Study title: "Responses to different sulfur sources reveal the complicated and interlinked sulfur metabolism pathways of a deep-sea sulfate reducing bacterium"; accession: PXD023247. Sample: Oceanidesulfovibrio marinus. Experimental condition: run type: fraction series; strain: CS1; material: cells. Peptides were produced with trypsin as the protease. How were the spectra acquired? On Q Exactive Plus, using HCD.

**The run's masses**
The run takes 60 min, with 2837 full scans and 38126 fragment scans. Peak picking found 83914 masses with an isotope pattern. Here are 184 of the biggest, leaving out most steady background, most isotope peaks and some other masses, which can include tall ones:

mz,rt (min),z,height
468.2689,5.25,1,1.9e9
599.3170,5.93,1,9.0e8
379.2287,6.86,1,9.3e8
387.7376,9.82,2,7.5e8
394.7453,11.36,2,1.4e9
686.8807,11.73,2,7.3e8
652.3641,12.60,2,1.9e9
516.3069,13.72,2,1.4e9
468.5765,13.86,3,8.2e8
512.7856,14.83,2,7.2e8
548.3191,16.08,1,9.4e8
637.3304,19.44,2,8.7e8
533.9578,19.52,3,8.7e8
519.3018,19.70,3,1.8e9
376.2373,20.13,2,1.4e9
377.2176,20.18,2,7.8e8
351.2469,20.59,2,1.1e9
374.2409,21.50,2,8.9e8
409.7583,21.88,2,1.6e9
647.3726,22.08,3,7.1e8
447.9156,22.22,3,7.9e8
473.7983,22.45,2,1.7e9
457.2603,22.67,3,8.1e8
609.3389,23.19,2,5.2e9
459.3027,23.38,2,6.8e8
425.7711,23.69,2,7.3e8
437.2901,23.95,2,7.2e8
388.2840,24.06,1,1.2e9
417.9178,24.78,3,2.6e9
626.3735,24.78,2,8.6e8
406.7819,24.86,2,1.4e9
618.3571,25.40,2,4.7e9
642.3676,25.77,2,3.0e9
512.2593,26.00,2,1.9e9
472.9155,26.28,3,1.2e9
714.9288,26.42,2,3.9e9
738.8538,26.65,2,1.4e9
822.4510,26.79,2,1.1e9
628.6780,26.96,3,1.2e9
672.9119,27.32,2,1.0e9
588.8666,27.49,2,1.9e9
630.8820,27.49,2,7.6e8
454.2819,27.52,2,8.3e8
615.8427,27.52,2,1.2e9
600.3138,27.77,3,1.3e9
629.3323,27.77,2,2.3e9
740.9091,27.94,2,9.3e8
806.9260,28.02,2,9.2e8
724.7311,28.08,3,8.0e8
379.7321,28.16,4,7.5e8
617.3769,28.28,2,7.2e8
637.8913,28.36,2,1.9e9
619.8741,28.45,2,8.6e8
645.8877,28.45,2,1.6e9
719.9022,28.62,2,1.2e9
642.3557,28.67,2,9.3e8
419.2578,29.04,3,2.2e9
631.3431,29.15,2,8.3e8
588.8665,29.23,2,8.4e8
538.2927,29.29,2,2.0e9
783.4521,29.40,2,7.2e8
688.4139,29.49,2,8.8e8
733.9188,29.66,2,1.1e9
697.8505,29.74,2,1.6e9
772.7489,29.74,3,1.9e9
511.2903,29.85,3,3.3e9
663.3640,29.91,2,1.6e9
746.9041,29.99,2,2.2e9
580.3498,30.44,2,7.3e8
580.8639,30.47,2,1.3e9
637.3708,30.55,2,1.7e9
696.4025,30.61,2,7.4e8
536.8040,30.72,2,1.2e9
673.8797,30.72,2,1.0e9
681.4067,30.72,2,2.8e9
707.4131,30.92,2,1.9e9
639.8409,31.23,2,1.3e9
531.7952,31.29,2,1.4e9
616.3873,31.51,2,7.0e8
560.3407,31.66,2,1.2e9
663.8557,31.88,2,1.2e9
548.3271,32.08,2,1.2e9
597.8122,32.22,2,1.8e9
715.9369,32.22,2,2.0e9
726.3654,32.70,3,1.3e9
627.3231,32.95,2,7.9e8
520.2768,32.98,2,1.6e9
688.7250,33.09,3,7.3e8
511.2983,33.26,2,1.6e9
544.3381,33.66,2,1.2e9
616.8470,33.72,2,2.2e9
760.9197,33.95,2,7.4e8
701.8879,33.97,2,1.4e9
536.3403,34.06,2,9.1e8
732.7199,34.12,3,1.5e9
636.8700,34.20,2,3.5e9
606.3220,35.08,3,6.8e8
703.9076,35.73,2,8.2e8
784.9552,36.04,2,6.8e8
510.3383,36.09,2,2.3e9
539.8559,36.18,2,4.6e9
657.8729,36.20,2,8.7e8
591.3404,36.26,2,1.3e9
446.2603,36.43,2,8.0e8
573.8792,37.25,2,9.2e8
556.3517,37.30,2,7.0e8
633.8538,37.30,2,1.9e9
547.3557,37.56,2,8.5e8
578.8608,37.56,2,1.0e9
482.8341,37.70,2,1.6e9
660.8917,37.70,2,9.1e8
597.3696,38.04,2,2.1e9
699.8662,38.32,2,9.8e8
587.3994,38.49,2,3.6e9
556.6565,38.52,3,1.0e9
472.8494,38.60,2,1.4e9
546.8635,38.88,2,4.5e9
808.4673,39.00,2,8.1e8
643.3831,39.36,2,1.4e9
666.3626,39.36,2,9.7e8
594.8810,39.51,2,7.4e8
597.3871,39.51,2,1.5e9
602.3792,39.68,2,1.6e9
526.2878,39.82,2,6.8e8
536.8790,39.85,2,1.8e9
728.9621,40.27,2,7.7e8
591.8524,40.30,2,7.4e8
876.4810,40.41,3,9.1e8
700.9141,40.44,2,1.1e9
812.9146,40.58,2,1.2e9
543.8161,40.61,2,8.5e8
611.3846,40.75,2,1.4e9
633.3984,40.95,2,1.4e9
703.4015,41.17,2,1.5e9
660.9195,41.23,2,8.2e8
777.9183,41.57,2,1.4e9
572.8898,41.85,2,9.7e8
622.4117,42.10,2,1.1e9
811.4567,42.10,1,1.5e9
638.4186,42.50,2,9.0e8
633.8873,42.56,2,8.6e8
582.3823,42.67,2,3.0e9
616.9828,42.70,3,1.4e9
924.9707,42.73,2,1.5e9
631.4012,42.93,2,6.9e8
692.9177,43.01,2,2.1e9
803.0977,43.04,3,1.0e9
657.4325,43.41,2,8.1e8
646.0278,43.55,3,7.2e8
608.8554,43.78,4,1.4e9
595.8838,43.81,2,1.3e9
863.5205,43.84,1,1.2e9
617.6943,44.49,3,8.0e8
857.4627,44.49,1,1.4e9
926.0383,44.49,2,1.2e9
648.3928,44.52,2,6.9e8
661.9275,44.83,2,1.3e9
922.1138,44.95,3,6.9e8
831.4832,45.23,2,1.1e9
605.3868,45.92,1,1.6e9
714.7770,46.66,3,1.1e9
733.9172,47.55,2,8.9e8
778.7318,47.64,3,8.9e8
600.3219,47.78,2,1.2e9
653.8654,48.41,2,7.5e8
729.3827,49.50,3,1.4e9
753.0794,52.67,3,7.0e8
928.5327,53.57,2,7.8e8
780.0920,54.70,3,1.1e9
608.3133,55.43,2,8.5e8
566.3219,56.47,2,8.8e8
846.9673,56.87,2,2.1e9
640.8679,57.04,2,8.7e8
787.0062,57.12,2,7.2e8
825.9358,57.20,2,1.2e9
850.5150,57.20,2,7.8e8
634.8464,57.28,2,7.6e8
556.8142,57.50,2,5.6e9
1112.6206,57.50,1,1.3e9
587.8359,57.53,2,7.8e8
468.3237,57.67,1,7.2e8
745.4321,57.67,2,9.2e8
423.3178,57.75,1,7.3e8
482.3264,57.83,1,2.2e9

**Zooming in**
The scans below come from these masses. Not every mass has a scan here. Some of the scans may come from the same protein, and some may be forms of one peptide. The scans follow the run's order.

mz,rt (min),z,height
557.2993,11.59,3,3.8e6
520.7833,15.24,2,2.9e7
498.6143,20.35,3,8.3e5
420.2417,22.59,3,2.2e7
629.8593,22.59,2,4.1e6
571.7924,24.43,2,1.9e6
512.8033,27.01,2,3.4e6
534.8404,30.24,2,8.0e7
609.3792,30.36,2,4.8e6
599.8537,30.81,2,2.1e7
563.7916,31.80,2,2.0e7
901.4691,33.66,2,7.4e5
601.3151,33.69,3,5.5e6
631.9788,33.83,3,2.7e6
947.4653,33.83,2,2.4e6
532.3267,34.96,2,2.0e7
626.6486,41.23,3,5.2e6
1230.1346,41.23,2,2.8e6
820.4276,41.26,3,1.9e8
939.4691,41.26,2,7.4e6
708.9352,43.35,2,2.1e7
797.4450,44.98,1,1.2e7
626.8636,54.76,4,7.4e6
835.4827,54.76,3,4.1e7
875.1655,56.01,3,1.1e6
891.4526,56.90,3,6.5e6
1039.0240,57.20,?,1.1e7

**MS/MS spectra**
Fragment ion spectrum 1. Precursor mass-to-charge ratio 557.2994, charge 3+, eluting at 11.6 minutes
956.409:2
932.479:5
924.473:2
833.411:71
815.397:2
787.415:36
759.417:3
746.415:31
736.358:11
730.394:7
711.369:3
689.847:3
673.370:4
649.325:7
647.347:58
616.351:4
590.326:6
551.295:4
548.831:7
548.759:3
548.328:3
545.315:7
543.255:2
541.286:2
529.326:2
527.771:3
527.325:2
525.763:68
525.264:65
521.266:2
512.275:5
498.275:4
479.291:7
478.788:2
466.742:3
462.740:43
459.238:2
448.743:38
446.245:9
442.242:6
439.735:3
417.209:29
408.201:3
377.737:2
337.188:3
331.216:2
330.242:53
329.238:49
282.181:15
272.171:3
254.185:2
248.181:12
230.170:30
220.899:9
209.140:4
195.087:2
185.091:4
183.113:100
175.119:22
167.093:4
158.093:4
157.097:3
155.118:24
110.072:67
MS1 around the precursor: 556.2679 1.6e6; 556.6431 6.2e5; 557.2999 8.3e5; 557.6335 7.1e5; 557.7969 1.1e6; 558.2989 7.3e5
Candidates, best first:
- (tmt)-TDVAGGGHVGSQTVR (0.99)
What each peak is:
- 110.072: imm H
- 158.093: y1-NH3
- 175.119: y1
- 230.170: cleaved tag
- 331.216: b1
- 442.242: y8²⁺
- 446.245: b2
- 462.740: b8²⁺
- 512.275: b9²⁺
- 527.771: y11²⁺
- 545.315: b3
- 551.295: precursor-H2O³⁺
- 590.326: y5
- 616.351: b4
- 647.347: y6
- 673.370: b5
- 689.847: b13-H2O²⁺
- 730.394: b6
- 746.415: y7
- 759.417: a7
- 787.415: b7
- 924.473: b8

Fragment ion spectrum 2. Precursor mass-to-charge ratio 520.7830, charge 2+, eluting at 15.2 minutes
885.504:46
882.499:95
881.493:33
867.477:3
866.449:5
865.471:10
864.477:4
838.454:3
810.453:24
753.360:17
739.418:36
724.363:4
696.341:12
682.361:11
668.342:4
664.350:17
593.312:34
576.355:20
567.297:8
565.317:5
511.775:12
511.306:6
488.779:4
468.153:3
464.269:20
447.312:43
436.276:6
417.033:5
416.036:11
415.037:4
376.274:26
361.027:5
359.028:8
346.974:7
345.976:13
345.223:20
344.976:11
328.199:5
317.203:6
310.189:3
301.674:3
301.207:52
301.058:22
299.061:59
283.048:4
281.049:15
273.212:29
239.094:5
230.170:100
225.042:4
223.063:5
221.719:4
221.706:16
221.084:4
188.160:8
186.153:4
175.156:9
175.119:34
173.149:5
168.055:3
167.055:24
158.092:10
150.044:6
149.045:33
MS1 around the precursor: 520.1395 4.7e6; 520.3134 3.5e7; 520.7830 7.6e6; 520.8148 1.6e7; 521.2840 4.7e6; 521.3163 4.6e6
Candidates, best first:
- (tmt)-SSYEGLR (0.90)
What each peak is:
- 158.092: y1-NH3
- 175.119: y1
- 230.170: cleaved tag
- 317.203: b1
- 328.199: y3-NH3
- 345.223: y3
- 511.775: precursor-H2O²⁺
- 567.297: b3
- 668.342: a4
- 696.341: b4
- 724.363: y6
- 753.360: b5
- 838.454: a6
- 866.449: b6

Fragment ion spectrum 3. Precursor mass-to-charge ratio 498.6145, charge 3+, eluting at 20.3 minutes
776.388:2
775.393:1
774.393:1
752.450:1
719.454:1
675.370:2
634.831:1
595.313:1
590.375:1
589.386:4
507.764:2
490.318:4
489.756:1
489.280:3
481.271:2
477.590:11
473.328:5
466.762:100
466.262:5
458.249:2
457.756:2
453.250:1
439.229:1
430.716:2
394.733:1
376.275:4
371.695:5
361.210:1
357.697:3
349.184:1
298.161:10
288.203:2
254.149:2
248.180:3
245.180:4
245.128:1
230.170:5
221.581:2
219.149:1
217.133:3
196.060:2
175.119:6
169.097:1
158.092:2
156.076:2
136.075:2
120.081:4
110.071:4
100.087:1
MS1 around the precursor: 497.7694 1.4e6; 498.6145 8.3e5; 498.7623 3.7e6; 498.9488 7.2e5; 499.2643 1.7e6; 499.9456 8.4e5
Candidates, best first:
- (tmt)-NHNFYVNK(tmt) (0.99)
What each peak is:
- 110.071: imm H
- 120.081: imm F
- 136.075: imm Y
- 230.170: cleaved tag
- 298.161: b3²⁺
- 371.695: b4²⁺
- 376.275: y1
- 481.271: b2
- 490.318: y2
- 589.386: y3
- 595.313: b3
- 752.450: y4

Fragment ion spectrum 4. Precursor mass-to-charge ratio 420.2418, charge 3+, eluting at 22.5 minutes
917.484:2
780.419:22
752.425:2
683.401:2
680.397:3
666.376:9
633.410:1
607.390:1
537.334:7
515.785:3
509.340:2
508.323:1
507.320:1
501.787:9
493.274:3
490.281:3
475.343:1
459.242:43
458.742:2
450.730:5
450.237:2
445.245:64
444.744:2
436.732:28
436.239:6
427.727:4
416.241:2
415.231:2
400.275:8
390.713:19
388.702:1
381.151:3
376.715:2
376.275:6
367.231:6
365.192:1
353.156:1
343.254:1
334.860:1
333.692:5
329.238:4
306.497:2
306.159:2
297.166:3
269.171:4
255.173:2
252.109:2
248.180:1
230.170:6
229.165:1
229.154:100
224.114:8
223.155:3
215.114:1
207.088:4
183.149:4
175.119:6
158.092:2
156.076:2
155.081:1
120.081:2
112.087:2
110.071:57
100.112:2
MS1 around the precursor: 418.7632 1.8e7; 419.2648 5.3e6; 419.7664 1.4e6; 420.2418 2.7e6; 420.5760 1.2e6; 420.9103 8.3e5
Candidates, best first:
- (tmt)-VAHENHIPL (0.98)
What each peak is:
- 110.071: imm H
- 224.114: internal NH-CO
- 229.154: y2
- 230.170: cleaved tag
- 252.109: internal NH
- 269.171: b3²⁺
- 329.238: b1
- 333.692: b4²⁺
- 365.192: internal NHI
- 381.151: internal HEN
- 390.713: b5²⁺
- 400.275: b2
- 450.237: b6-H2O²⁺
- 450.730: b6-NH3²⁺
- 459.242: b6²⁺
- 509.340: a3
- 515.785: b7²⁺
- 537.334: b3
- 666.376: b4
- 752.425: a5
- 780.419: b5
- 917.484: b6

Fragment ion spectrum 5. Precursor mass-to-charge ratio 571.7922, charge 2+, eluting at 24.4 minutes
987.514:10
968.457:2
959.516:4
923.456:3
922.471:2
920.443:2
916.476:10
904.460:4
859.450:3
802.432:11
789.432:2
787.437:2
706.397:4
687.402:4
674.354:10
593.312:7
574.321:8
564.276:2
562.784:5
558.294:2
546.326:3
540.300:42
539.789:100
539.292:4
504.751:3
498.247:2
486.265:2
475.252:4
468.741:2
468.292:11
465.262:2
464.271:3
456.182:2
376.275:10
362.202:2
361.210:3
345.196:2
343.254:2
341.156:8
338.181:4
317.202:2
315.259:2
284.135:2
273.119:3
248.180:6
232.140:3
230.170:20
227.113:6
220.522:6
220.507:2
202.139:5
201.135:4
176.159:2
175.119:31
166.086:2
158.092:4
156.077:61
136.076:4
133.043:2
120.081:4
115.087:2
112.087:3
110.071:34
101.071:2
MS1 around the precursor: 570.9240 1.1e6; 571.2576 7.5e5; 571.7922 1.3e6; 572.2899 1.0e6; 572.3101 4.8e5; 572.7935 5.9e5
Candidates, best first:
- (tmt)-SFELM(ox)DR (0.90)
What each peak is:
- 112.087: imm R-NH3
- 120.081: imm F
- 158.092: y1-NH3
- 175.119: y1
- 230.170: cleaved tag
- 273.119: y2-NH3
- 317.202: b1
- 464.271: b2
- 486.265: y4-CH4SO
- 539.789: precursor-CH4SO²⁺
- 562.784: precursor-H2O²⁺
- 593.312: b3
- 706.397: b4
- 789.432: b5-CH4SO
- 904.460: b6-CH4SO
- 968.457: b6

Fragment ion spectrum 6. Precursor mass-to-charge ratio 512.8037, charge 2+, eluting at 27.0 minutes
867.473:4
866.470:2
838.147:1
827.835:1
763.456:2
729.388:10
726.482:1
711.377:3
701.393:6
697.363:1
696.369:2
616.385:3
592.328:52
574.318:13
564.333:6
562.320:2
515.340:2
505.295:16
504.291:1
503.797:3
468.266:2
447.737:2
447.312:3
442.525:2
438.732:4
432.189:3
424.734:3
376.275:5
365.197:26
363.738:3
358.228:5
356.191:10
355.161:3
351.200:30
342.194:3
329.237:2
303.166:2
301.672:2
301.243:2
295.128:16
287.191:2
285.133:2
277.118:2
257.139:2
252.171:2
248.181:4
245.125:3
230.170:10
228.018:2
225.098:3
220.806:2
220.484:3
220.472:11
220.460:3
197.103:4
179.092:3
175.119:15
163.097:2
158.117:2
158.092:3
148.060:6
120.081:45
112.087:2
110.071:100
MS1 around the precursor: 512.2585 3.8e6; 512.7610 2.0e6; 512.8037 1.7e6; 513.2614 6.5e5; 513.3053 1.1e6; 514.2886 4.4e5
Candidates, best first:
- (tmt)-VSVTFSR (0.55)
What each peak is:
- 112.087: imm R-NH3
- 120.081: imm F
- 158.092: y1-NH3
- 175.119: y1
- 230.170: cleaved tag
- 245.125: y2-NH3
- 301.243: a1
- 329.237: b1
- 503.797: precursor-H2O²⁺
- 504.291: precursor-NH3²⁺
- 515.340: b3
- 616.385: b4
- 696.369: y6
- 763.456: b5
Probable second peptide in the scan: (tmt)-GAFSHFE (2+), giving y1 148.060, y2 295.128, b2 358.228, y3 432.189, b3 505.295, b4 592.328, b5 729.388

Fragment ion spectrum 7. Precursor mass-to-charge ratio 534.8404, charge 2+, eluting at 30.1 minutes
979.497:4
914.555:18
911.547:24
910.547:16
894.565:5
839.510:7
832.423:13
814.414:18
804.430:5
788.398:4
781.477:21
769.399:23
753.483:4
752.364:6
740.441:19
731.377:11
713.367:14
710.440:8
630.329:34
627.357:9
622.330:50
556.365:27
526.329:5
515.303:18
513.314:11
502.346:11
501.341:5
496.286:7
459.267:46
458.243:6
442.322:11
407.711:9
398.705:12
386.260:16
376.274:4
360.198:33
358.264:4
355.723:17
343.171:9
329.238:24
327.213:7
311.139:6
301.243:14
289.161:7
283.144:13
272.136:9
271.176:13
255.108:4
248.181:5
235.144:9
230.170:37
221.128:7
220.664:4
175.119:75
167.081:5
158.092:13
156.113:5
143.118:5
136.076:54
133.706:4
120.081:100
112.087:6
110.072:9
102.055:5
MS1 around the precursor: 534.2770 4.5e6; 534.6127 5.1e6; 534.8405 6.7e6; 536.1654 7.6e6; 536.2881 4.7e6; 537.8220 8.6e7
Candidates, best first:
- (tmt)-VINPGALR (0.99)
What each peak is:
- 112.087: imm R-NH3
- 158.092: y1-NH3
- 175.119: y1
- 230.170: cleaved tag
- 271.176: y2-NH3
- 301.243: a1
- 329.238: b1
- 442.322: b2
- 496.286: y5-NH3
- 513.314: y5
- 526.329: precursor-NH3²⁺
- 556.365: b3
- 627.357: y6
- 710.440: b5
- 740.441: y7
- 753.483: a6
- 781.477: b6
- 894.565: b7
Probable second peptide in the scan: (tmt)-GVEDTTFYVANR (3+), giving y2 289.161, y3 360.198, b2 386.260, y4 459.267, b3 515.303, y5 622.330, b4 630.329, b5 731.377, y6 769.399, b6 832.423, b7 979.497

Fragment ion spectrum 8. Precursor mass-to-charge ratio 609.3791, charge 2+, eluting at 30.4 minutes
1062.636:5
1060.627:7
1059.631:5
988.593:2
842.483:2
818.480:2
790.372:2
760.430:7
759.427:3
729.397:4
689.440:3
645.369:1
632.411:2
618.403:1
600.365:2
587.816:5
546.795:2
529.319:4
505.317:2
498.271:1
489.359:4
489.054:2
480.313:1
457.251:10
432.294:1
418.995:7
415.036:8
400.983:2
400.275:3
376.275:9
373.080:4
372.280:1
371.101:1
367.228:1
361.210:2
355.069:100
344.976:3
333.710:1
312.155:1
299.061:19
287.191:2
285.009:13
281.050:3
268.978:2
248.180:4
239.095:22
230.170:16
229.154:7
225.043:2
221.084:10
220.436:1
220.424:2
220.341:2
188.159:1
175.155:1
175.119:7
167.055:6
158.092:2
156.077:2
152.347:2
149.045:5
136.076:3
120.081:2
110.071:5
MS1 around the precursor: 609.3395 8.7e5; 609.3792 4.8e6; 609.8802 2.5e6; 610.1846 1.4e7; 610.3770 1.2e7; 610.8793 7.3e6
Candidates, best first:
- (tmt)-GIEAELK(tmt) (0.85)
What each peak is:
- 230.170: cleaved tag
- 287.191: b1
- 372.280: a2
- 376.275: y1
- 400.275: b2
- 489.359: y2
- 529.319: b3
- 618.403: y3
- 689.440: y4
- 729.397: b5
- 818.480: y5
- 842.483: b6

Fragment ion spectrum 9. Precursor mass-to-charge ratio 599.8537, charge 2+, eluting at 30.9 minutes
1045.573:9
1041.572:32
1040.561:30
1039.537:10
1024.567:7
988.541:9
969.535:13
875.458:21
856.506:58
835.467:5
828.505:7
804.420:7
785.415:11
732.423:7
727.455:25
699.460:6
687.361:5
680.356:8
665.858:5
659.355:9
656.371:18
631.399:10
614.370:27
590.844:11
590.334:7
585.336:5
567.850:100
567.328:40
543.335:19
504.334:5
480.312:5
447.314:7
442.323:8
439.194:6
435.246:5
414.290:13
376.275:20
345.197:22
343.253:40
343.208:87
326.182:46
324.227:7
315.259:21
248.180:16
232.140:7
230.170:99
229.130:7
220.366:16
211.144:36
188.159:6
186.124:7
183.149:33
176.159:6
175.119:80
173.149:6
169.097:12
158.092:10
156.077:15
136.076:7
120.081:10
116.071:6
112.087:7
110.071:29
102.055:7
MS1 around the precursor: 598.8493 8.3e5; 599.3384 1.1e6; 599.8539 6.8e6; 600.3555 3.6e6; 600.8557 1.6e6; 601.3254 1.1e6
Candidates, best first:
- (tmt)-LAEALEPAR (0.99)
What each peak is:
- 102.055: imm E
- 112.087: imm R-NH3
- 158.092: y1-NH3
- 169.097: internal PA
- 175.119: y1
- 229.130: y2-NH3
- 230.170: cleaved tag
- 315.259: a1
- 326.182: y3-NH3
- 343.208: y3
- 343.253: b1
- 414.290: b2
- 543.335: b3
- 567.328: y5-H2O
- 585.336: y5
- 590.844: precursor-H2O²⁺
- 614.370: b4
- 656.371: y6
- 699.460: a5
- 727.455: b5
- 785.415: y7

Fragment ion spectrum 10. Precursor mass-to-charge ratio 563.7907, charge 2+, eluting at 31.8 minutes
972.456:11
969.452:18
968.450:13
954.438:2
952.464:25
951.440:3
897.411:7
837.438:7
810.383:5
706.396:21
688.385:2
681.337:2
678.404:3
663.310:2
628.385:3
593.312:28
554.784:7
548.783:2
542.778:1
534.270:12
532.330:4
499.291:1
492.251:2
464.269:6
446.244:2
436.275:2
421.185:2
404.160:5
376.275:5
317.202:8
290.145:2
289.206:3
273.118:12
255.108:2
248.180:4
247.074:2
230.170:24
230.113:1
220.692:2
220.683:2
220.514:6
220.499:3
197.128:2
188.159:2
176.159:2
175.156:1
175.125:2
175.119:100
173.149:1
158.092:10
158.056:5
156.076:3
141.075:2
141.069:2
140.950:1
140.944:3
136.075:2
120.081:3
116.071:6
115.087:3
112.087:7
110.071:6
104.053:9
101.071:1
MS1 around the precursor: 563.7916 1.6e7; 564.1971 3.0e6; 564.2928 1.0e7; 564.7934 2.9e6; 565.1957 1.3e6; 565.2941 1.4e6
Against scan 5, this peptide measures about 16.00 Da lighter. The peaks in common include scan 5's b1, b2, b3, b4 and y1. Moved by the same mass: scan 5's b6 to 952.464.
Candidates, best first:
- (tmt)-SFELMDR (0.99)
What each peak is:
- 104.053: imm M
- 112.087: imm R-NH3
- 120.081: imm F
- 158.092: y1-NH3
- 175.119: y1
- 230.170: cleaved tag
- 247.074: internal MD
- 273.118: y2-NH3
- 289.206: a1
- 290.145: y2
- 317.202: b1
- 404.160: y3-NH3
- 421.185: y3
- 436.275: a2
- 464.269: b2
- 534.270: y4
- 554.784: precursor-H2O²⁺
- 593.312: b3
- 663.310: y5
- 678.404: a4
- 688.385: b4-H2O
- 706.396: b4
- 810.383: y6
- 837.438: b5
- 952.464: b6

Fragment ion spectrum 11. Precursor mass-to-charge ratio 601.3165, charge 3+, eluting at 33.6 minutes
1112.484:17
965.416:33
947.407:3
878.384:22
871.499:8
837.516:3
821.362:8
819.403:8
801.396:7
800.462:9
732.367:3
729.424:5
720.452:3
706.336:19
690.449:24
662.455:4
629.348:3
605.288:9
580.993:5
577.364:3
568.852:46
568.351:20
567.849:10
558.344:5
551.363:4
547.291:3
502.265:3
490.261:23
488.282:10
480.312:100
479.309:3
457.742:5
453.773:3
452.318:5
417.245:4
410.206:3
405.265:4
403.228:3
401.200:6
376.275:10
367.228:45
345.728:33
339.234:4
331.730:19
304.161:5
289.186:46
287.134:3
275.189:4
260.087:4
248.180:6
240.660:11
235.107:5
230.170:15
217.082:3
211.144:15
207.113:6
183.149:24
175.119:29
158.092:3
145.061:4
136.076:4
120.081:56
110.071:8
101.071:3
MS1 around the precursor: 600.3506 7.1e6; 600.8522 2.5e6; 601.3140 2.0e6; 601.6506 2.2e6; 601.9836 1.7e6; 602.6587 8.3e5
Candidates, best first:
- (tmt)-HIPLFSGDTDSVER (0.99)
What each peak is:
- 110.071: imm H
- 120.081: imm F
- 145.061: internal SG
- 158.092: y1-NH3
- 175.119: y1
- 183.149: internal IP-CO
- 207.113: internal FS-CO
- 211.144: internal IP
- 217.082: internal DT
- 230.170: cleaved tag
- 235.107: internal FS
- 240.660: b2²⁺
- 260.087: internal SGD
- 287.134: y2-NH3
- 289.186: b3²⁺
- 304.161: y2
- 339.234: a1
- 345.728: b4²⁺
- 367.228: b1
- 403.228: y3
- 452.318: a2
- 453.773: b6-H2O²⁺
- 480.312: b2
- 490.261: y4
- 502.265: internal PLFSG
- 577.364: b3
- 605.288: y5
- 662.455: a4
- 690.449: b4
- 706.336: y6
- 821.362: y7
- 837.516: b5
- 878.384: y8
- 947.407: y9-H2O
- 965.416: y9
- 1112.484: y10

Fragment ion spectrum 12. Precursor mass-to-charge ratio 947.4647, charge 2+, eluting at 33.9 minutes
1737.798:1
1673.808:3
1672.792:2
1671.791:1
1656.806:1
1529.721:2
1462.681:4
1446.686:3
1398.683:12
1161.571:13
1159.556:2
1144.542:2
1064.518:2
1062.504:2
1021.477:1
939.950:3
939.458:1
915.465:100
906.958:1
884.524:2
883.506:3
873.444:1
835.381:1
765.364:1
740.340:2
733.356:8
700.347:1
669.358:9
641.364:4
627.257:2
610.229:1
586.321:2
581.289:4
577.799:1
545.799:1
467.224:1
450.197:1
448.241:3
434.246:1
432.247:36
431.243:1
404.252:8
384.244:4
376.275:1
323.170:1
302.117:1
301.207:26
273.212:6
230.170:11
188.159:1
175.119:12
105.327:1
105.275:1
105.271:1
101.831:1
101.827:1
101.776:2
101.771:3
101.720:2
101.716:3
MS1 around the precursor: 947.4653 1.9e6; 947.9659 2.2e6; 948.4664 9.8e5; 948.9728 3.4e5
Candidates, best first:
- (tmt)-AMPGM(ox)PPQVIC(cam)YER (0.99)
What each peak is:
- 175.119: y1
- 230.170: cleaved tag
- 273.212: a1
- 301.207: b1
- 302.117: internal PGM(ox)
- 323.170: internal PPQ
- 404.252: a2
- 432.247: b2
- 450.197: y3-NH3
- 467.224: y3
- 581.289: y9²⁺
- 586.321: b4
- 610.229: y4-NH3
- 627.257: y4
- 669.358: b5-CH4SO
- 733.356: b5
- 740.340: y5
- 915.465: precursor-CH4SO²⁺
- 1064.518: y8
- 1144.542: y9-NH3
- 1161.571: y9
- 1398.683: y12-CH4SO
- 1462.681: y12
- 1529.721: y13-CH4SO

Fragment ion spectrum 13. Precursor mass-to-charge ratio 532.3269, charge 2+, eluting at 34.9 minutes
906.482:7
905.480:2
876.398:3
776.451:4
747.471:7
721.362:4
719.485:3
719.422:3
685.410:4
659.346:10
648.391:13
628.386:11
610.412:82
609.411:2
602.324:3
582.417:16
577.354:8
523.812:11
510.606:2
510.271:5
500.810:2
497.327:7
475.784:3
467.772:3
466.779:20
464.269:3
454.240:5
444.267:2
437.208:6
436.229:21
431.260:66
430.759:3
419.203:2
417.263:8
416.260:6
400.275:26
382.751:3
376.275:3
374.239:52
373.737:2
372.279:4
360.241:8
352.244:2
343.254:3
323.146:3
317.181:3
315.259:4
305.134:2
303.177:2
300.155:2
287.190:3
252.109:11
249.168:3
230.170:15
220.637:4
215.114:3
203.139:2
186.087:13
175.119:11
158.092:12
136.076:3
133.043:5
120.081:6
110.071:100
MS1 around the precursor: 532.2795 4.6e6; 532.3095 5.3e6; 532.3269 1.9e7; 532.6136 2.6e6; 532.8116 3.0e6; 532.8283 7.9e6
Candidates, best first:
- (tmt)-GLPLHNAL (0.99)
What each peak is:
- 110.071: imm H
- 158.092: internal NA-CO
- 186.087: internal NA
- 203.139: y2
- 230.170: cleaved tag
- 252.109: internal HN
- 287.190: b1
- 300.155: y3-NH3
- 317.181: y3
- 323.146: internal HNA
- 372.279: a2
- 374.239: b5²⁺
- 400.275: b2
- 431.260: b6²⁺
- 436.229: y4-H2O
- 454.240: y4
- 466.779: b7²⁺
- 497.327: b3
- 523.812: precursor-NH3²⁺
- 582.417: a4
- 610.412: b4
- 747.471: b5

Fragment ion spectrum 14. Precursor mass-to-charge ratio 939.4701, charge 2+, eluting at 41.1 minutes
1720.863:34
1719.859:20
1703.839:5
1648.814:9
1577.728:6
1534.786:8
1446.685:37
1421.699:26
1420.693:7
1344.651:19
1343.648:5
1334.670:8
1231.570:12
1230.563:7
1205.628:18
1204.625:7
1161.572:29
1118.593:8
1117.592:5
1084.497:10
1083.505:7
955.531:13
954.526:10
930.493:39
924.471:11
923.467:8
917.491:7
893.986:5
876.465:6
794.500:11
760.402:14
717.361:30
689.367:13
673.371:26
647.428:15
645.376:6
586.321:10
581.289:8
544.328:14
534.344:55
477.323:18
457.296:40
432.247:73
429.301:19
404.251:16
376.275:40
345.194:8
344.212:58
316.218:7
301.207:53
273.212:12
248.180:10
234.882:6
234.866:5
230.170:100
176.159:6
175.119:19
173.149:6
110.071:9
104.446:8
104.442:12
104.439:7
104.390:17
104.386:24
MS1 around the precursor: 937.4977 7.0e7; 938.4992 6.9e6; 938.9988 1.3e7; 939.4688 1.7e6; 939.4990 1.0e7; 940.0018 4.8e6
Compared with scan 12, the neutral mass is about 15.99 Da lighter. Shared peaks include scan 12's b1, b2, b4, y1, y9 and y9²⁺. Shifted by that mass: scan 12's b5 to 717.361, y12 to 1446.685.
Candidates, best first:
- (tmt)-AMPGMPPQVIC(cam)YER (0.90)
What each peak is:
- 175.119: y1
- 230.170: cleaved tag
- 273.212: a1
- 301.207: b1
- 404.251: a2
- 432.247: b2
- 581.289: y9²⁺
- 586.321: b4
- 689.367: a5
- 717.361: b5
- 1161.572: y9
- 1446.685: y12
- 1577.728: y13

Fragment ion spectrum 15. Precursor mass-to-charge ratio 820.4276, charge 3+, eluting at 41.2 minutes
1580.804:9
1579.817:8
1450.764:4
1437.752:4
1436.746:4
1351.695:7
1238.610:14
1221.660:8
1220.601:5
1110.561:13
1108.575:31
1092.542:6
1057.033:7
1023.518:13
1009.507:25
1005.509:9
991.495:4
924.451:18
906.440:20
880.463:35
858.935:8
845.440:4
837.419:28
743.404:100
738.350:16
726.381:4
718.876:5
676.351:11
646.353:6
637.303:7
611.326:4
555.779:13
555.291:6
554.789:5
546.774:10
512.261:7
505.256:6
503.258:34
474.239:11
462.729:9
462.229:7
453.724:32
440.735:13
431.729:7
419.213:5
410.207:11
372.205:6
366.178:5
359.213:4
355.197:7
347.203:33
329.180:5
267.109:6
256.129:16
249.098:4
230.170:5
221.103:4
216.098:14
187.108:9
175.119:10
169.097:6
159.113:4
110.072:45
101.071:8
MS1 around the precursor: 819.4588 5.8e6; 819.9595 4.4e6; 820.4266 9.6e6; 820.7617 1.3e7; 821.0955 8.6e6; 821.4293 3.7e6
Candidates, best first:
- (tmt)-EDYTVSVSQIVEHPALDATR (0.99)
What each peak is:
- 101.071: imm Q
- 110.072: imm H
- 159.113: internal VS-CO
- 169.097: internal PA
- 175.119: y1
- 187.108: internal VS
- 216.098: internal SQ
- 230.170: cleaved tag
- 249.098: internal EH-H2O
- 267.109: internal EH
- 329.180: internal SQI
- 347.203: y3
- 359.213: b1
- 366.178: internal VEH
- 372.205: y7²⁺
- 431.729: y8-H2O²⁺
- 440.735: y8²⁺
- 462.229: y4
- 474.239: b2
- 505.256: y9²⁺
- 554.789: y10²⁺
- 555.291: y10²⁺ 13C
- 637.303: b3
- 646.353: y6
- 718.876: y13²⁺
- 726.381: y7-NH3
- 738.350: b4
- 743.404: y7
- 837.419: b5
- 858.935: b13²⁺
- 880.463: y8
- 906.440: b6-H2O
- 924.451: b6
- 991.495: y9-H2O
- 1005.509: b7-H2O
- 1009.507: y9
- 1023.518: b7
- 1057.033: b17²⁺
- 1108.575: y10
- 1220.601: b9-H2O
- 1221.660: y11
- 1238.610: b9
- 1351.695: b10
- 1436.746: y13
- 1437.752: y13 13C
- 1450.764: b11
- 1579.817: b12

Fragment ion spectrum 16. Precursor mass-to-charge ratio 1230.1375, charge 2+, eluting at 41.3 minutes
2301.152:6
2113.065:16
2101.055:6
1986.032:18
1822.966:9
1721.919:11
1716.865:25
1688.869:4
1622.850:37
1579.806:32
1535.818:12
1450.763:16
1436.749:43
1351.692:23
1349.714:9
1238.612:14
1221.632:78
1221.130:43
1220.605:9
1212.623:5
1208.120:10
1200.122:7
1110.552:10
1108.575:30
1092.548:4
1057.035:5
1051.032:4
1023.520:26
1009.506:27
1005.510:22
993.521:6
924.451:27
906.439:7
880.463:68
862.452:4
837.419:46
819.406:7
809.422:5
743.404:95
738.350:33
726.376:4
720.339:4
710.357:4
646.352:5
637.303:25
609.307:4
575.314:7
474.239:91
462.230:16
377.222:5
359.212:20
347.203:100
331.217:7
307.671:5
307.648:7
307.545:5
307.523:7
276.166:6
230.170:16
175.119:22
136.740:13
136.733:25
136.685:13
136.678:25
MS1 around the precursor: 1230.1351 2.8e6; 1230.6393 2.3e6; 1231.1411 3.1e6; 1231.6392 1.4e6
Same neutral mass as scan 15, in a different charge state and at about the same time. Shared peaks include that scan's y3, y4, y6, y7, y8, y9, y10 and y13.
Candidates, best first:
- (tmt)-EDYTVSVSQIVEHPALDATR (0.99)
What each peak is:
- 175.119: y1
- 230.170: cleaved tag
- 276.166: y2
- 331.217: a1
- 347.203: y3
- 359.212: b1
- 462.230: y4
- 474.239: b2
- 575.314: y5
- 609.307: a3
- 637.303: b3
- 646.352: y6
- 710.357: a4
- 720.339: b4-H2O
- 726.376: y7-NH3
- 738.350: b4
- 743.404: y7
- 809.422: a5
- 819.406: b5-H2O
- 837.419: b5
- 862.452: y8-H2O
- 880.463: y8
- 906.439: b6-H2O
- 924.451: b6
- 993.521: y18²⁺
- 1005.510: b7-H2O
- 1009.506: y9
- 1023.520: b7
- 1051.032: y19²⁺
- 1057.035: b17²⁺
- 1092.548: b18²⁺
- 1108.575: y10
- 1110.552: b8
- 1220.605: b9-H2O
- 1221.130: precursor-H2O²⁺
- 1221.632: precursor-NH3²⁺
- 1238.612: b9
- 1349.714: y12
- 1351.692: b10
- 1436.749: y13
- 1450.763: b11
- 1535.818: y14
- 1579.806: b12
- 1622.850: y15
- 1688.869: a13
- 1716.865: b13
- 1721.919: y16
- 1822.966: y17
- 1986.032: y18
- 2101.055: y19
- 2113.065: b17

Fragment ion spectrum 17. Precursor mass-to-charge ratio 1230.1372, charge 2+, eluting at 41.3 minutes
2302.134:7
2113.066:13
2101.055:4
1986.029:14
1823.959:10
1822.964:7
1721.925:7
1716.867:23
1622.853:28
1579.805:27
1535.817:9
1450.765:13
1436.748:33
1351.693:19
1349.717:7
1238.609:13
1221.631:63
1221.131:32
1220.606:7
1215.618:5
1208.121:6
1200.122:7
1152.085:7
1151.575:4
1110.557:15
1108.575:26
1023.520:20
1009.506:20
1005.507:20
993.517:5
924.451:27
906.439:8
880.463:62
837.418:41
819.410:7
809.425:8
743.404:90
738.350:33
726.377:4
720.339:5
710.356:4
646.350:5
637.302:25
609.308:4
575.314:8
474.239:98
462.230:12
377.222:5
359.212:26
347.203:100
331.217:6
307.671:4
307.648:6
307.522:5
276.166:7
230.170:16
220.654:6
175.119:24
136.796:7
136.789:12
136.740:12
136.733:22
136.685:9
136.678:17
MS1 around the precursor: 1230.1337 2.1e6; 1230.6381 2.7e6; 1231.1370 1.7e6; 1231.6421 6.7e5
Same precursor as scan 16 and at about the same time. The peaks in common include that scan's y13, y14, y15, y16, y17, y18, y18²⁺ and y19.
Candidates, best first:
- (tmt)-EDYTVSVSQIVEHPALDATR (0.99)
What each peak is:
- 175.119: y1
- 230.170: cleaved tag
- 276.166: y2
- 331.217: a1
- 347.203: y3
- 359.212: b1
- 462.230: y4
- 474.239: b2
- 575.314: y5
- 609.308: a3
- 637.302: b3
- 646.350: y6
- 710.356: a4
- 720.339: b4-H2O
- 726.377: y7-NH3
- 738.350: b4
- 743.404: y7
- 809.425: a5
- 819.410: b5-H2O
- 837.418: b5
- 880.463: y8
- 906.439: b6-H2O
- 924.451: b6
- 993.517: y18²⁺
- 1005.507: b7-H2O
- 1009.506: y9
- 1023.520: b7
- 1108.575: y10
- 1110.557: b8
- 1220.606: b9-H2O
- 1221.131: precursor-H2O²⁺
- 1221.631: precursor-NH3²⁺
- 1238.609: b9
- 1349.717: y12
- 1351.693: b10
- 1436.748: y13
- 1450.765: b11
- 1535.817: y14
- 1579.805: b12
- 1622.853: y15
- 1716.867: b13
- 1721.925: y16
- 1822.964: y17
- 1823.959: y17 13C
- 1986.029: y18
- 2101.055: y19
- 2113.066: b17

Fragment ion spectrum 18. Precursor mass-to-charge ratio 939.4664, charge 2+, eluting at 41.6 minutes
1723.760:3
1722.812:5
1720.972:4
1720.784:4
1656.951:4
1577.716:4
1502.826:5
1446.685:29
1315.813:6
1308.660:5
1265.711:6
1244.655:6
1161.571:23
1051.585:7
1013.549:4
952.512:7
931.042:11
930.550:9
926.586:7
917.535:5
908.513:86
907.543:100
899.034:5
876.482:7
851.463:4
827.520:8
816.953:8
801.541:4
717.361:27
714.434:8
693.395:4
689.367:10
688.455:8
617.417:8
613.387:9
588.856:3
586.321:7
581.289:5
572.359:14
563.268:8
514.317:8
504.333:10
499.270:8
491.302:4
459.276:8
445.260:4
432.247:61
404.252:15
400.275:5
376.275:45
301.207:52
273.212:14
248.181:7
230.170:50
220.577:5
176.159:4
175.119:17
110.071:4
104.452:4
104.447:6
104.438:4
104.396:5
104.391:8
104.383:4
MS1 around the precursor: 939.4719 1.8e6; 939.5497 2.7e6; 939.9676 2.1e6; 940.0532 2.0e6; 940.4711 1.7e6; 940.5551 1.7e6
Same precursor as scan 14. Recurring here: that scan's b2, b4, b5, y1, y9, y9²⁺, y12 and y13.
Candidates, best first:
- (tmt)-AMPGMPPQVIC(cam)YER (0.90)
What each peak is:
- 175.119: y1
- 230.170: cleaved tag
- 273.212: a1
- 301.207: b1
- 404.252: a2
- 432.247: b2
- 581.289: y9²⁺
- 586.321: b4
- 689.367: a5
- 717.361: b5
- 1161.571: y9
- 1446.685: y12
- 1577.716: y13
Probable second peptide in the scan: (tmt)-GLNVTIVTSATTDK(tmt) (2+), giving y1 376.275, b2 400.275, y2 491.302, b3 514.317, b4 613.387, y4 693.395, b5 714.434, b6 827.520, y6 851.463, b7 926.586, y7 952.512, y8 1051.585, y10 1265.711, b13 1502.826

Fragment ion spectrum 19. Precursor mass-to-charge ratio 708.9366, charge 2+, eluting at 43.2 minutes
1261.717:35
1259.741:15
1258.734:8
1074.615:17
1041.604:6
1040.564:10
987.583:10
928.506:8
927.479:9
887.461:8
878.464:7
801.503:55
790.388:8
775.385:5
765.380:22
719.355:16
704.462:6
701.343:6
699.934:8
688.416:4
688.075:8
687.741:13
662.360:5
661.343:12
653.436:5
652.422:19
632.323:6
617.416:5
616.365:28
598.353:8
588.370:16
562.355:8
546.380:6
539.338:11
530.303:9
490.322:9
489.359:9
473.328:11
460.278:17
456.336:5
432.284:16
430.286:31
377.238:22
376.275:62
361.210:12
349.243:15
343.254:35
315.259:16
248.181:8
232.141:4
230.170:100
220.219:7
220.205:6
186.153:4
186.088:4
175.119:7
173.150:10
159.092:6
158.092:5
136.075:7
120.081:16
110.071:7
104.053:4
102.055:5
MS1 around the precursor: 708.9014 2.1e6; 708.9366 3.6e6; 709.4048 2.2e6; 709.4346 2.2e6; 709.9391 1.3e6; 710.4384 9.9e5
Candidates, best first:
- (tmt)-LSWPSQIK(tmt) (0.99)
What each peak is:
- 159.092: imm W
- 230.170: cleaved tag
- 315.259: a1
- 343.254: b1
- 376.275: y1
- 430.286: b2
- 489.359: y2
- 588.370: a3
- 598.353: b3-H2O
- 616.365: b3
- 617.416: y3
- 699.934: precursor-H2O²⁺
- 801.503: y5
- 928.506: b6
- 987.583: y6
- 1074.615: y7

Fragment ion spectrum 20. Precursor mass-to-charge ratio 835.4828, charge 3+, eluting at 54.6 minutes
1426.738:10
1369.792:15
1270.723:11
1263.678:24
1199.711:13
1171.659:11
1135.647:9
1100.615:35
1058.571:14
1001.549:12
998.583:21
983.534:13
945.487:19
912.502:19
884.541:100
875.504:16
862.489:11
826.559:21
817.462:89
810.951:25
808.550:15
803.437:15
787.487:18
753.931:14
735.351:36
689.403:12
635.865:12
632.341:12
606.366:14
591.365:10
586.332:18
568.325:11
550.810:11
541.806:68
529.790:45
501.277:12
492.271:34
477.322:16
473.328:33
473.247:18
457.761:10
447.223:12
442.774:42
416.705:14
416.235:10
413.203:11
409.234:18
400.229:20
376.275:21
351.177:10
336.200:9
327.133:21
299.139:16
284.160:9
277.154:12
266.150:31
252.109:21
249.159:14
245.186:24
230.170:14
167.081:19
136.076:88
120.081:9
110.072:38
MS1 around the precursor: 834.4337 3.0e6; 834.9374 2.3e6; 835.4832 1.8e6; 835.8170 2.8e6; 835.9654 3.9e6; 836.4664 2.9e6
Candidates, best first:
- (tmt)-ADGFDPLLLVVHNPPVNTK(tmt) (0.99)
What each peak is:
- 110.072: imm H
- 120.081: imm F
- 230.170: cleaved tag
- 336.200: internal VVH
- 351.177: internal VHN
- 376.275: y1
- 416.235: b2
- 442.774: y6²⁺
- 477.322: y2
- 568.325: y8²⁺
- 591.365: y3
- 735.351: b5
- 753.931: b12²⁺
- 787.487: y5
- 810.951: b13²⁺
- 884.541: y6
- 945.487: b7
- 998.583: y7
- 1058.571: b8
- 1135.647: y8
- 1171.659: b9
- 1270.723: b10
- 1369.792: b11

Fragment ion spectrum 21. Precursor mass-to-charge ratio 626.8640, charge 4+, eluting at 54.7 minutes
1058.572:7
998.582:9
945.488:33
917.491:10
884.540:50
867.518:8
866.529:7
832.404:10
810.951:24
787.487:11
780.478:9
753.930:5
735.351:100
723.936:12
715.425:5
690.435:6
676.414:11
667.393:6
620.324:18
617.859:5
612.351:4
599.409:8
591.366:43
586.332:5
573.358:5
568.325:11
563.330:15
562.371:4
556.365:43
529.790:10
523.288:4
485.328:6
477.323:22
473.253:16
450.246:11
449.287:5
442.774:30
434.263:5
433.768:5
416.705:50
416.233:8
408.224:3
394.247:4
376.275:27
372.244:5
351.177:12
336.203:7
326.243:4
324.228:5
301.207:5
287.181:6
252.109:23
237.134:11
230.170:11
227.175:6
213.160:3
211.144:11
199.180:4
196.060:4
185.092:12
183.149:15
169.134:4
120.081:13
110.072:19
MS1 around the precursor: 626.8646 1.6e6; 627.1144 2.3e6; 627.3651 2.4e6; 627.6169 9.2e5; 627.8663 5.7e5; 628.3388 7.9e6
Same neutral mass as scan 20, at another charge and at about the same time. The peaks in common include that scan's y1, y2, y3, y5, y6, y6²⁺, y7 and y8²⁺.
Candidates, best first:
- (tmt)-ADGFDPLLLVVHNPPVNTK(tmt) (0.99)
What each peak is:
- 110.072: imm H
- 120.081: imm F
- 183.149: internal PL-CO
- 199.180: internal LL-CO
- 211.144: internal PL
- 213.160: internal LV
- 227.175: internal LL
- 230.170: cleaved tag
- 237.134: internal VH
- 252.109: internal HN
- 287.181: y3-H2O²⁺
- 301.207: b1
- 324.228: internal PLL
- 326.243: internal LLV
- 336.203: internal VVH
- 351.177: internal VHN
- 376.275: y1
- 394.247: y5²⁺
- 408.224: internal NPPV
- 416.233: b2
- 433.768: y6-H2O²⁺
- 434.263: y6-NH3²⁺
- 442.774: y6²⁺
- 449.287: internal LVVH
- 450.246: internal VVHN
- 473.253: b3
- 477.323: y2
- 568.325: y8²⁺
- 573.358: y3-H2O
- 591.366: y3
- 617.859: y9²⁺
- 620.324: b4
- 667.393: y10²⁺
- 690.435: y4
- 715.425: y11-NH3²⁺
- 723.936: y11²⁺
- 735.351: b5
- 753.930: b12²⁺
- 780.478: y12²⁺
- 787.487: y5
- 810.951: b13²⁺
- 832.404: b6
- 866.529: y6-H2O
- 867.518: y6-NH3
- 884.540: y6
- 917.491: a7
- 945.488: b7
- 998.582: y7
- 1058.572: b8

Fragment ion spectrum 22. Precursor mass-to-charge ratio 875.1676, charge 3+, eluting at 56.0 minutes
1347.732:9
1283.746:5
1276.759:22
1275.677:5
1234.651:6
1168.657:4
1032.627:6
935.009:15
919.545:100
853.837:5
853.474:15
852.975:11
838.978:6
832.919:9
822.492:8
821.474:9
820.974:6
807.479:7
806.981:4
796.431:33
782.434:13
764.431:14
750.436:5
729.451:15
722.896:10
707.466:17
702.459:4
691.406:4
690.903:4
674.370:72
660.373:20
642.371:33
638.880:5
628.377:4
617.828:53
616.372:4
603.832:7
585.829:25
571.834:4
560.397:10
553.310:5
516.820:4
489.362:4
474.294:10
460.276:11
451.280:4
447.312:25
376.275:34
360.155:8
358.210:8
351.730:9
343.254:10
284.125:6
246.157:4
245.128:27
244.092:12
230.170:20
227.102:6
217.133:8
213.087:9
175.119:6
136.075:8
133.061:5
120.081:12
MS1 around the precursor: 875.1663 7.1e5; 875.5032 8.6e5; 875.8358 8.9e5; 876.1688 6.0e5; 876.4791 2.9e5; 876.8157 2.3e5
Candidates, best first:
- (tmt)-K(tmt)DAQGM(ox)ELPFIPDFLAK(tmt) (0.99)
What each peak is:
- 120.081: imm F
- 213.087: internal PD
- 217.133: internal PF-CO
- 230.170: cleaved tag
- 245.128: internal PF
- 351.730: b2²⁺
- 358.210: internal LPF
- 360.155: internal PDF
- 376.275: y1
- 447.312: y2
- 451.280: b4²⁺
- 460.276: y6²⁺
- 516.820: y7²⁺
- 553.310: b6²⁺
- 560.397: y3
- 617.828: b7²⁺
- 638.880: y9²⁺
- 674.370: b8²⁺
- 702.459: b2
- 707.466: y4
- 722.896: b9²⁺
- 796.431: b10²⁺
- 822.492: y5
- 852.975: b11²⁺
- 853.474: b11²⁺ 13C
- 853.837: precursor-CH4SO³⁺
- 919.545: y6
- 1032.627: y7
- 1234.651: b7
- 1276.759: y9
- 1347.732: b8

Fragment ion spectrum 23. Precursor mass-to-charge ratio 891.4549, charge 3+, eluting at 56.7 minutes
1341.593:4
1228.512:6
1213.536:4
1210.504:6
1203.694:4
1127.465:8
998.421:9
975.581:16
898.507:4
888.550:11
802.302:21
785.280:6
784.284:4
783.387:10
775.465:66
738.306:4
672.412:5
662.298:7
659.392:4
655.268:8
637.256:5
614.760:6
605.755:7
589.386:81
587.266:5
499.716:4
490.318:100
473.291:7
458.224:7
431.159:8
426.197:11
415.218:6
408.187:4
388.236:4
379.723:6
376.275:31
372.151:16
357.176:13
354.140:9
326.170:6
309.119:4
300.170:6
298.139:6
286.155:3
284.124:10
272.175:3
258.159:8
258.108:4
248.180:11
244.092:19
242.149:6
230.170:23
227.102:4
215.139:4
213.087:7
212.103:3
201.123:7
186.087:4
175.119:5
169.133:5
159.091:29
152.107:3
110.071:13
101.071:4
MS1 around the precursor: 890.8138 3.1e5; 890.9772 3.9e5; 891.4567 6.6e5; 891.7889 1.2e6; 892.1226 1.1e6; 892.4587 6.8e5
Candidates, best first:
- EGANPADM(ox)PVETLQDLSLWVNK(tmt) (0.99)
What each peak is:
- 101.071: imm Q
- 159.091: imm W
- 186.087: internal AN
- 201.123: internal LS
- 212.103: internal NP
- 215.139: internal TL
- 230.170: cleaved tag
- 242.149: internal LQ
- 244.092: internal QD
- 258.108: b3
- 258.159: internal WV-CO
- 272.175: internal LW-CO
- 284.124: internal PAD
- 286.155: internal WV
- 300.170: internal LW
- 326.170: internal PVE
- 354.140: b4-H2O
- 357.176: internal LQD
- 372.151: b4
- 376.275: y1
- 379.723: y4-NH3²⁺
- 388.236: y4²⁺
- 431.159: internal PADM(ox)
- 458.224: internal TLQD
- 473.291: y2-NH3
- 490.318: y2
- 589.386: y3
- 637.256: b7-H2O
- 655.268: b7
- 738.306: b8-CH4SO
- 775.465: y4
- 785.280: b8-NH3
- 802.302: b8
- 888.550: y5
- 975.581: y6
- 998.421: b10
- 1127.465: b11
- 1203.694: y8
- 1210.504: b12-H2O
- 1228.512: b12
- 1341.593: b13

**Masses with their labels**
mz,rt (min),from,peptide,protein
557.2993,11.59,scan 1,(tmt)-TDVAGGGHVGSQTVR,Serine/threonine protein phosphatase (A0ABX6NLB2)
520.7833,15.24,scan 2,(tmt)-SSYEGLR,GNAT family N-acetyltransferase (A0A6P1ZK38)
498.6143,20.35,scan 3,(tmt)-NHNFYVNK(tmt),GNAT family N-acetyltransferase (A0A6P1ZK38)
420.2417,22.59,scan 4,(tmt)-VAHENHIPL,ABC transporter substrate-binding protein (A0ABX6NJW2)
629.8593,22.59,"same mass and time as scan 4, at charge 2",(tmt)-VAHENHIPL,ABC transporter substrate-binding protein (A0ABX6NJW2)
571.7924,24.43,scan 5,(tmt)-SFELM(ox)DR,DUF89 family protein (A0A6P1ZHA8)
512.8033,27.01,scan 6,(tmt)-VSVTFSR (uncertain),"DUF89 family protein (A0A6P1ZHA8), if the peptide is right"
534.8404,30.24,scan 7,(tmt)-VINPGALR,Serine/threonine protein phosphatase (A0ABX6NLB2)
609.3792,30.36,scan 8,(tmt)-GIEAELK(tmt),Serine/threonine protein phosphatase (A0ABX6NLB2)
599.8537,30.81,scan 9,(tmt)-LAEALEPAR,DUF89 family protein (A0A6P1ZHA8)
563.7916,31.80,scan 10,(tmt)-SFELMDR,DUF89 family protein (A0A6P1ZHA8)
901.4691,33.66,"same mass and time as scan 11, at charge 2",(tmt)-HIPLFSGDTDSVER,ABC transporter substrate-binding protein (A0ABX6NJW2)
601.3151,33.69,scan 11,(tmt)-HIPLFSGDTDSVER,ABC transporter substrate-binding protein (A0ABX6NJW2)
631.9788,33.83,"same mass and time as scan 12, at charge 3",(tmt)-AMPGM(ox)PPQVIC(cam)YER,Electron transfer flavoprotein-ubiquinone oxidoreductase (A0ABX6NM05)
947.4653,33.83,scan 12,(tmt)-AMPGM(ox)PPQVIC(cam)YER,Electron transfer flavoprotein-ubiquinone oxidoreductase (A0ABX6NM05)
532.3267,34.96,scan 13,(tmt)-GLPLHNAL,Electron transfer flavoprotein-ubiquinone oxidoreductase (A0ABX6NM05)
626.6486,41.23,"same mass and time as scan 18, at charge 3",(tmt)-AMPGMPPQVIC(cam)YER,Electron transfer flavoprotein-ubiquinone oxidoreductase (A0ABX6NM05)
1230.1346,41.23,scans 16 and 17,(tmt)-EDYTVSVSQIVEHPALDATR,ABC transporter substrate-binding protein (A0ABX6NJW2)
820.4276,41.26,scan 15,(tmt)-EDYTVSVSQIVEHPALDATR,ABC transporter substrate-binding protein (A0ABX6NJW2)
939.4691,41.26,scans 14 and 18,(tmt)-AMPGMPPQVIC(cam)YER,Electron transfer flavoprotein-ubiquinone oxidoreductase (A0ABX6NM05)
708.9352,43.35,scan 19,(tmt)-LSWPSQIK(tmt),Electron transfer flavoprotein-ubiquinone oxidoreductase (A0ABX6NM05)
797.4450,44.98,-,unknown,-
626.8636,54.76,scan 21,(tmt)-ADGFDPLLLVVHNPPVNTK(tmt),Serine/threonine protein phosphatase (A0ABX6NLB2)
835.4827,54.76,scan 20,(tmt)-ADGFDPLLLVVHNPPVNTK(tmt),Serine/threonine protein phosphatase (A0ABX6NLB2)
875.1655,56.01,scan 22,(tmt)-K(tmt)DAQGM(ox)ELPFIPDFLAK(tmt),Electron transfer flavoprotein-ubiquinone oxidoreductase (A0ABX6NM05)
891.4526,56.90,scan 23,EGANPADM(ox)PVETLQDLSLWVNK(tmt),ABC transporter substrate-binding protein (A0ABX6NJW2)
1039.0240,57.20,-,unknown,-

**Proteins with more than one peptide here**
- Scans 1, 7, 8, 20 and 21: 4 peptides of Serine/threonine protein phosphatase (E8L03_16395, A0ABX6NLB2). These scans cover residues 140-173, 203-210 and 223-229 of its 232 residues.
- Scans 2 and 3: 2 peptides of GNAT family N-acetyltransferase (DQK91_09625, A0A6P1ZK38). These scans cover residues 2-8 and 131-138 of its 163 residues.
- Scans 4, 11, 15, 16, 17 and 23: 4 peptides of ABC transporter substrate-binding protein (E8L03_19005, A0ABX6NJW2). These scans cover residues 23-42, 227-245 and 272-293 of its 316 residues.
- Scans 5, 9 and 10: 2 peptides of DUF89 family protein (DQK91_10205, A0A6P1ZHA8). These scans cover residues 304-312 and 516-522 of its 585 residues. Scan 6 may belong here too.
- Scans 12, 13, 14, 18, 19 and 22: 4 peptides of Electron transfer flavoprotein-ubiquinone oxidoreductase (E8L03_08905, A0ABX6NM05). These scans cover residues 38-51, 121-137, 442-449 and 482-489 of its 606 residues.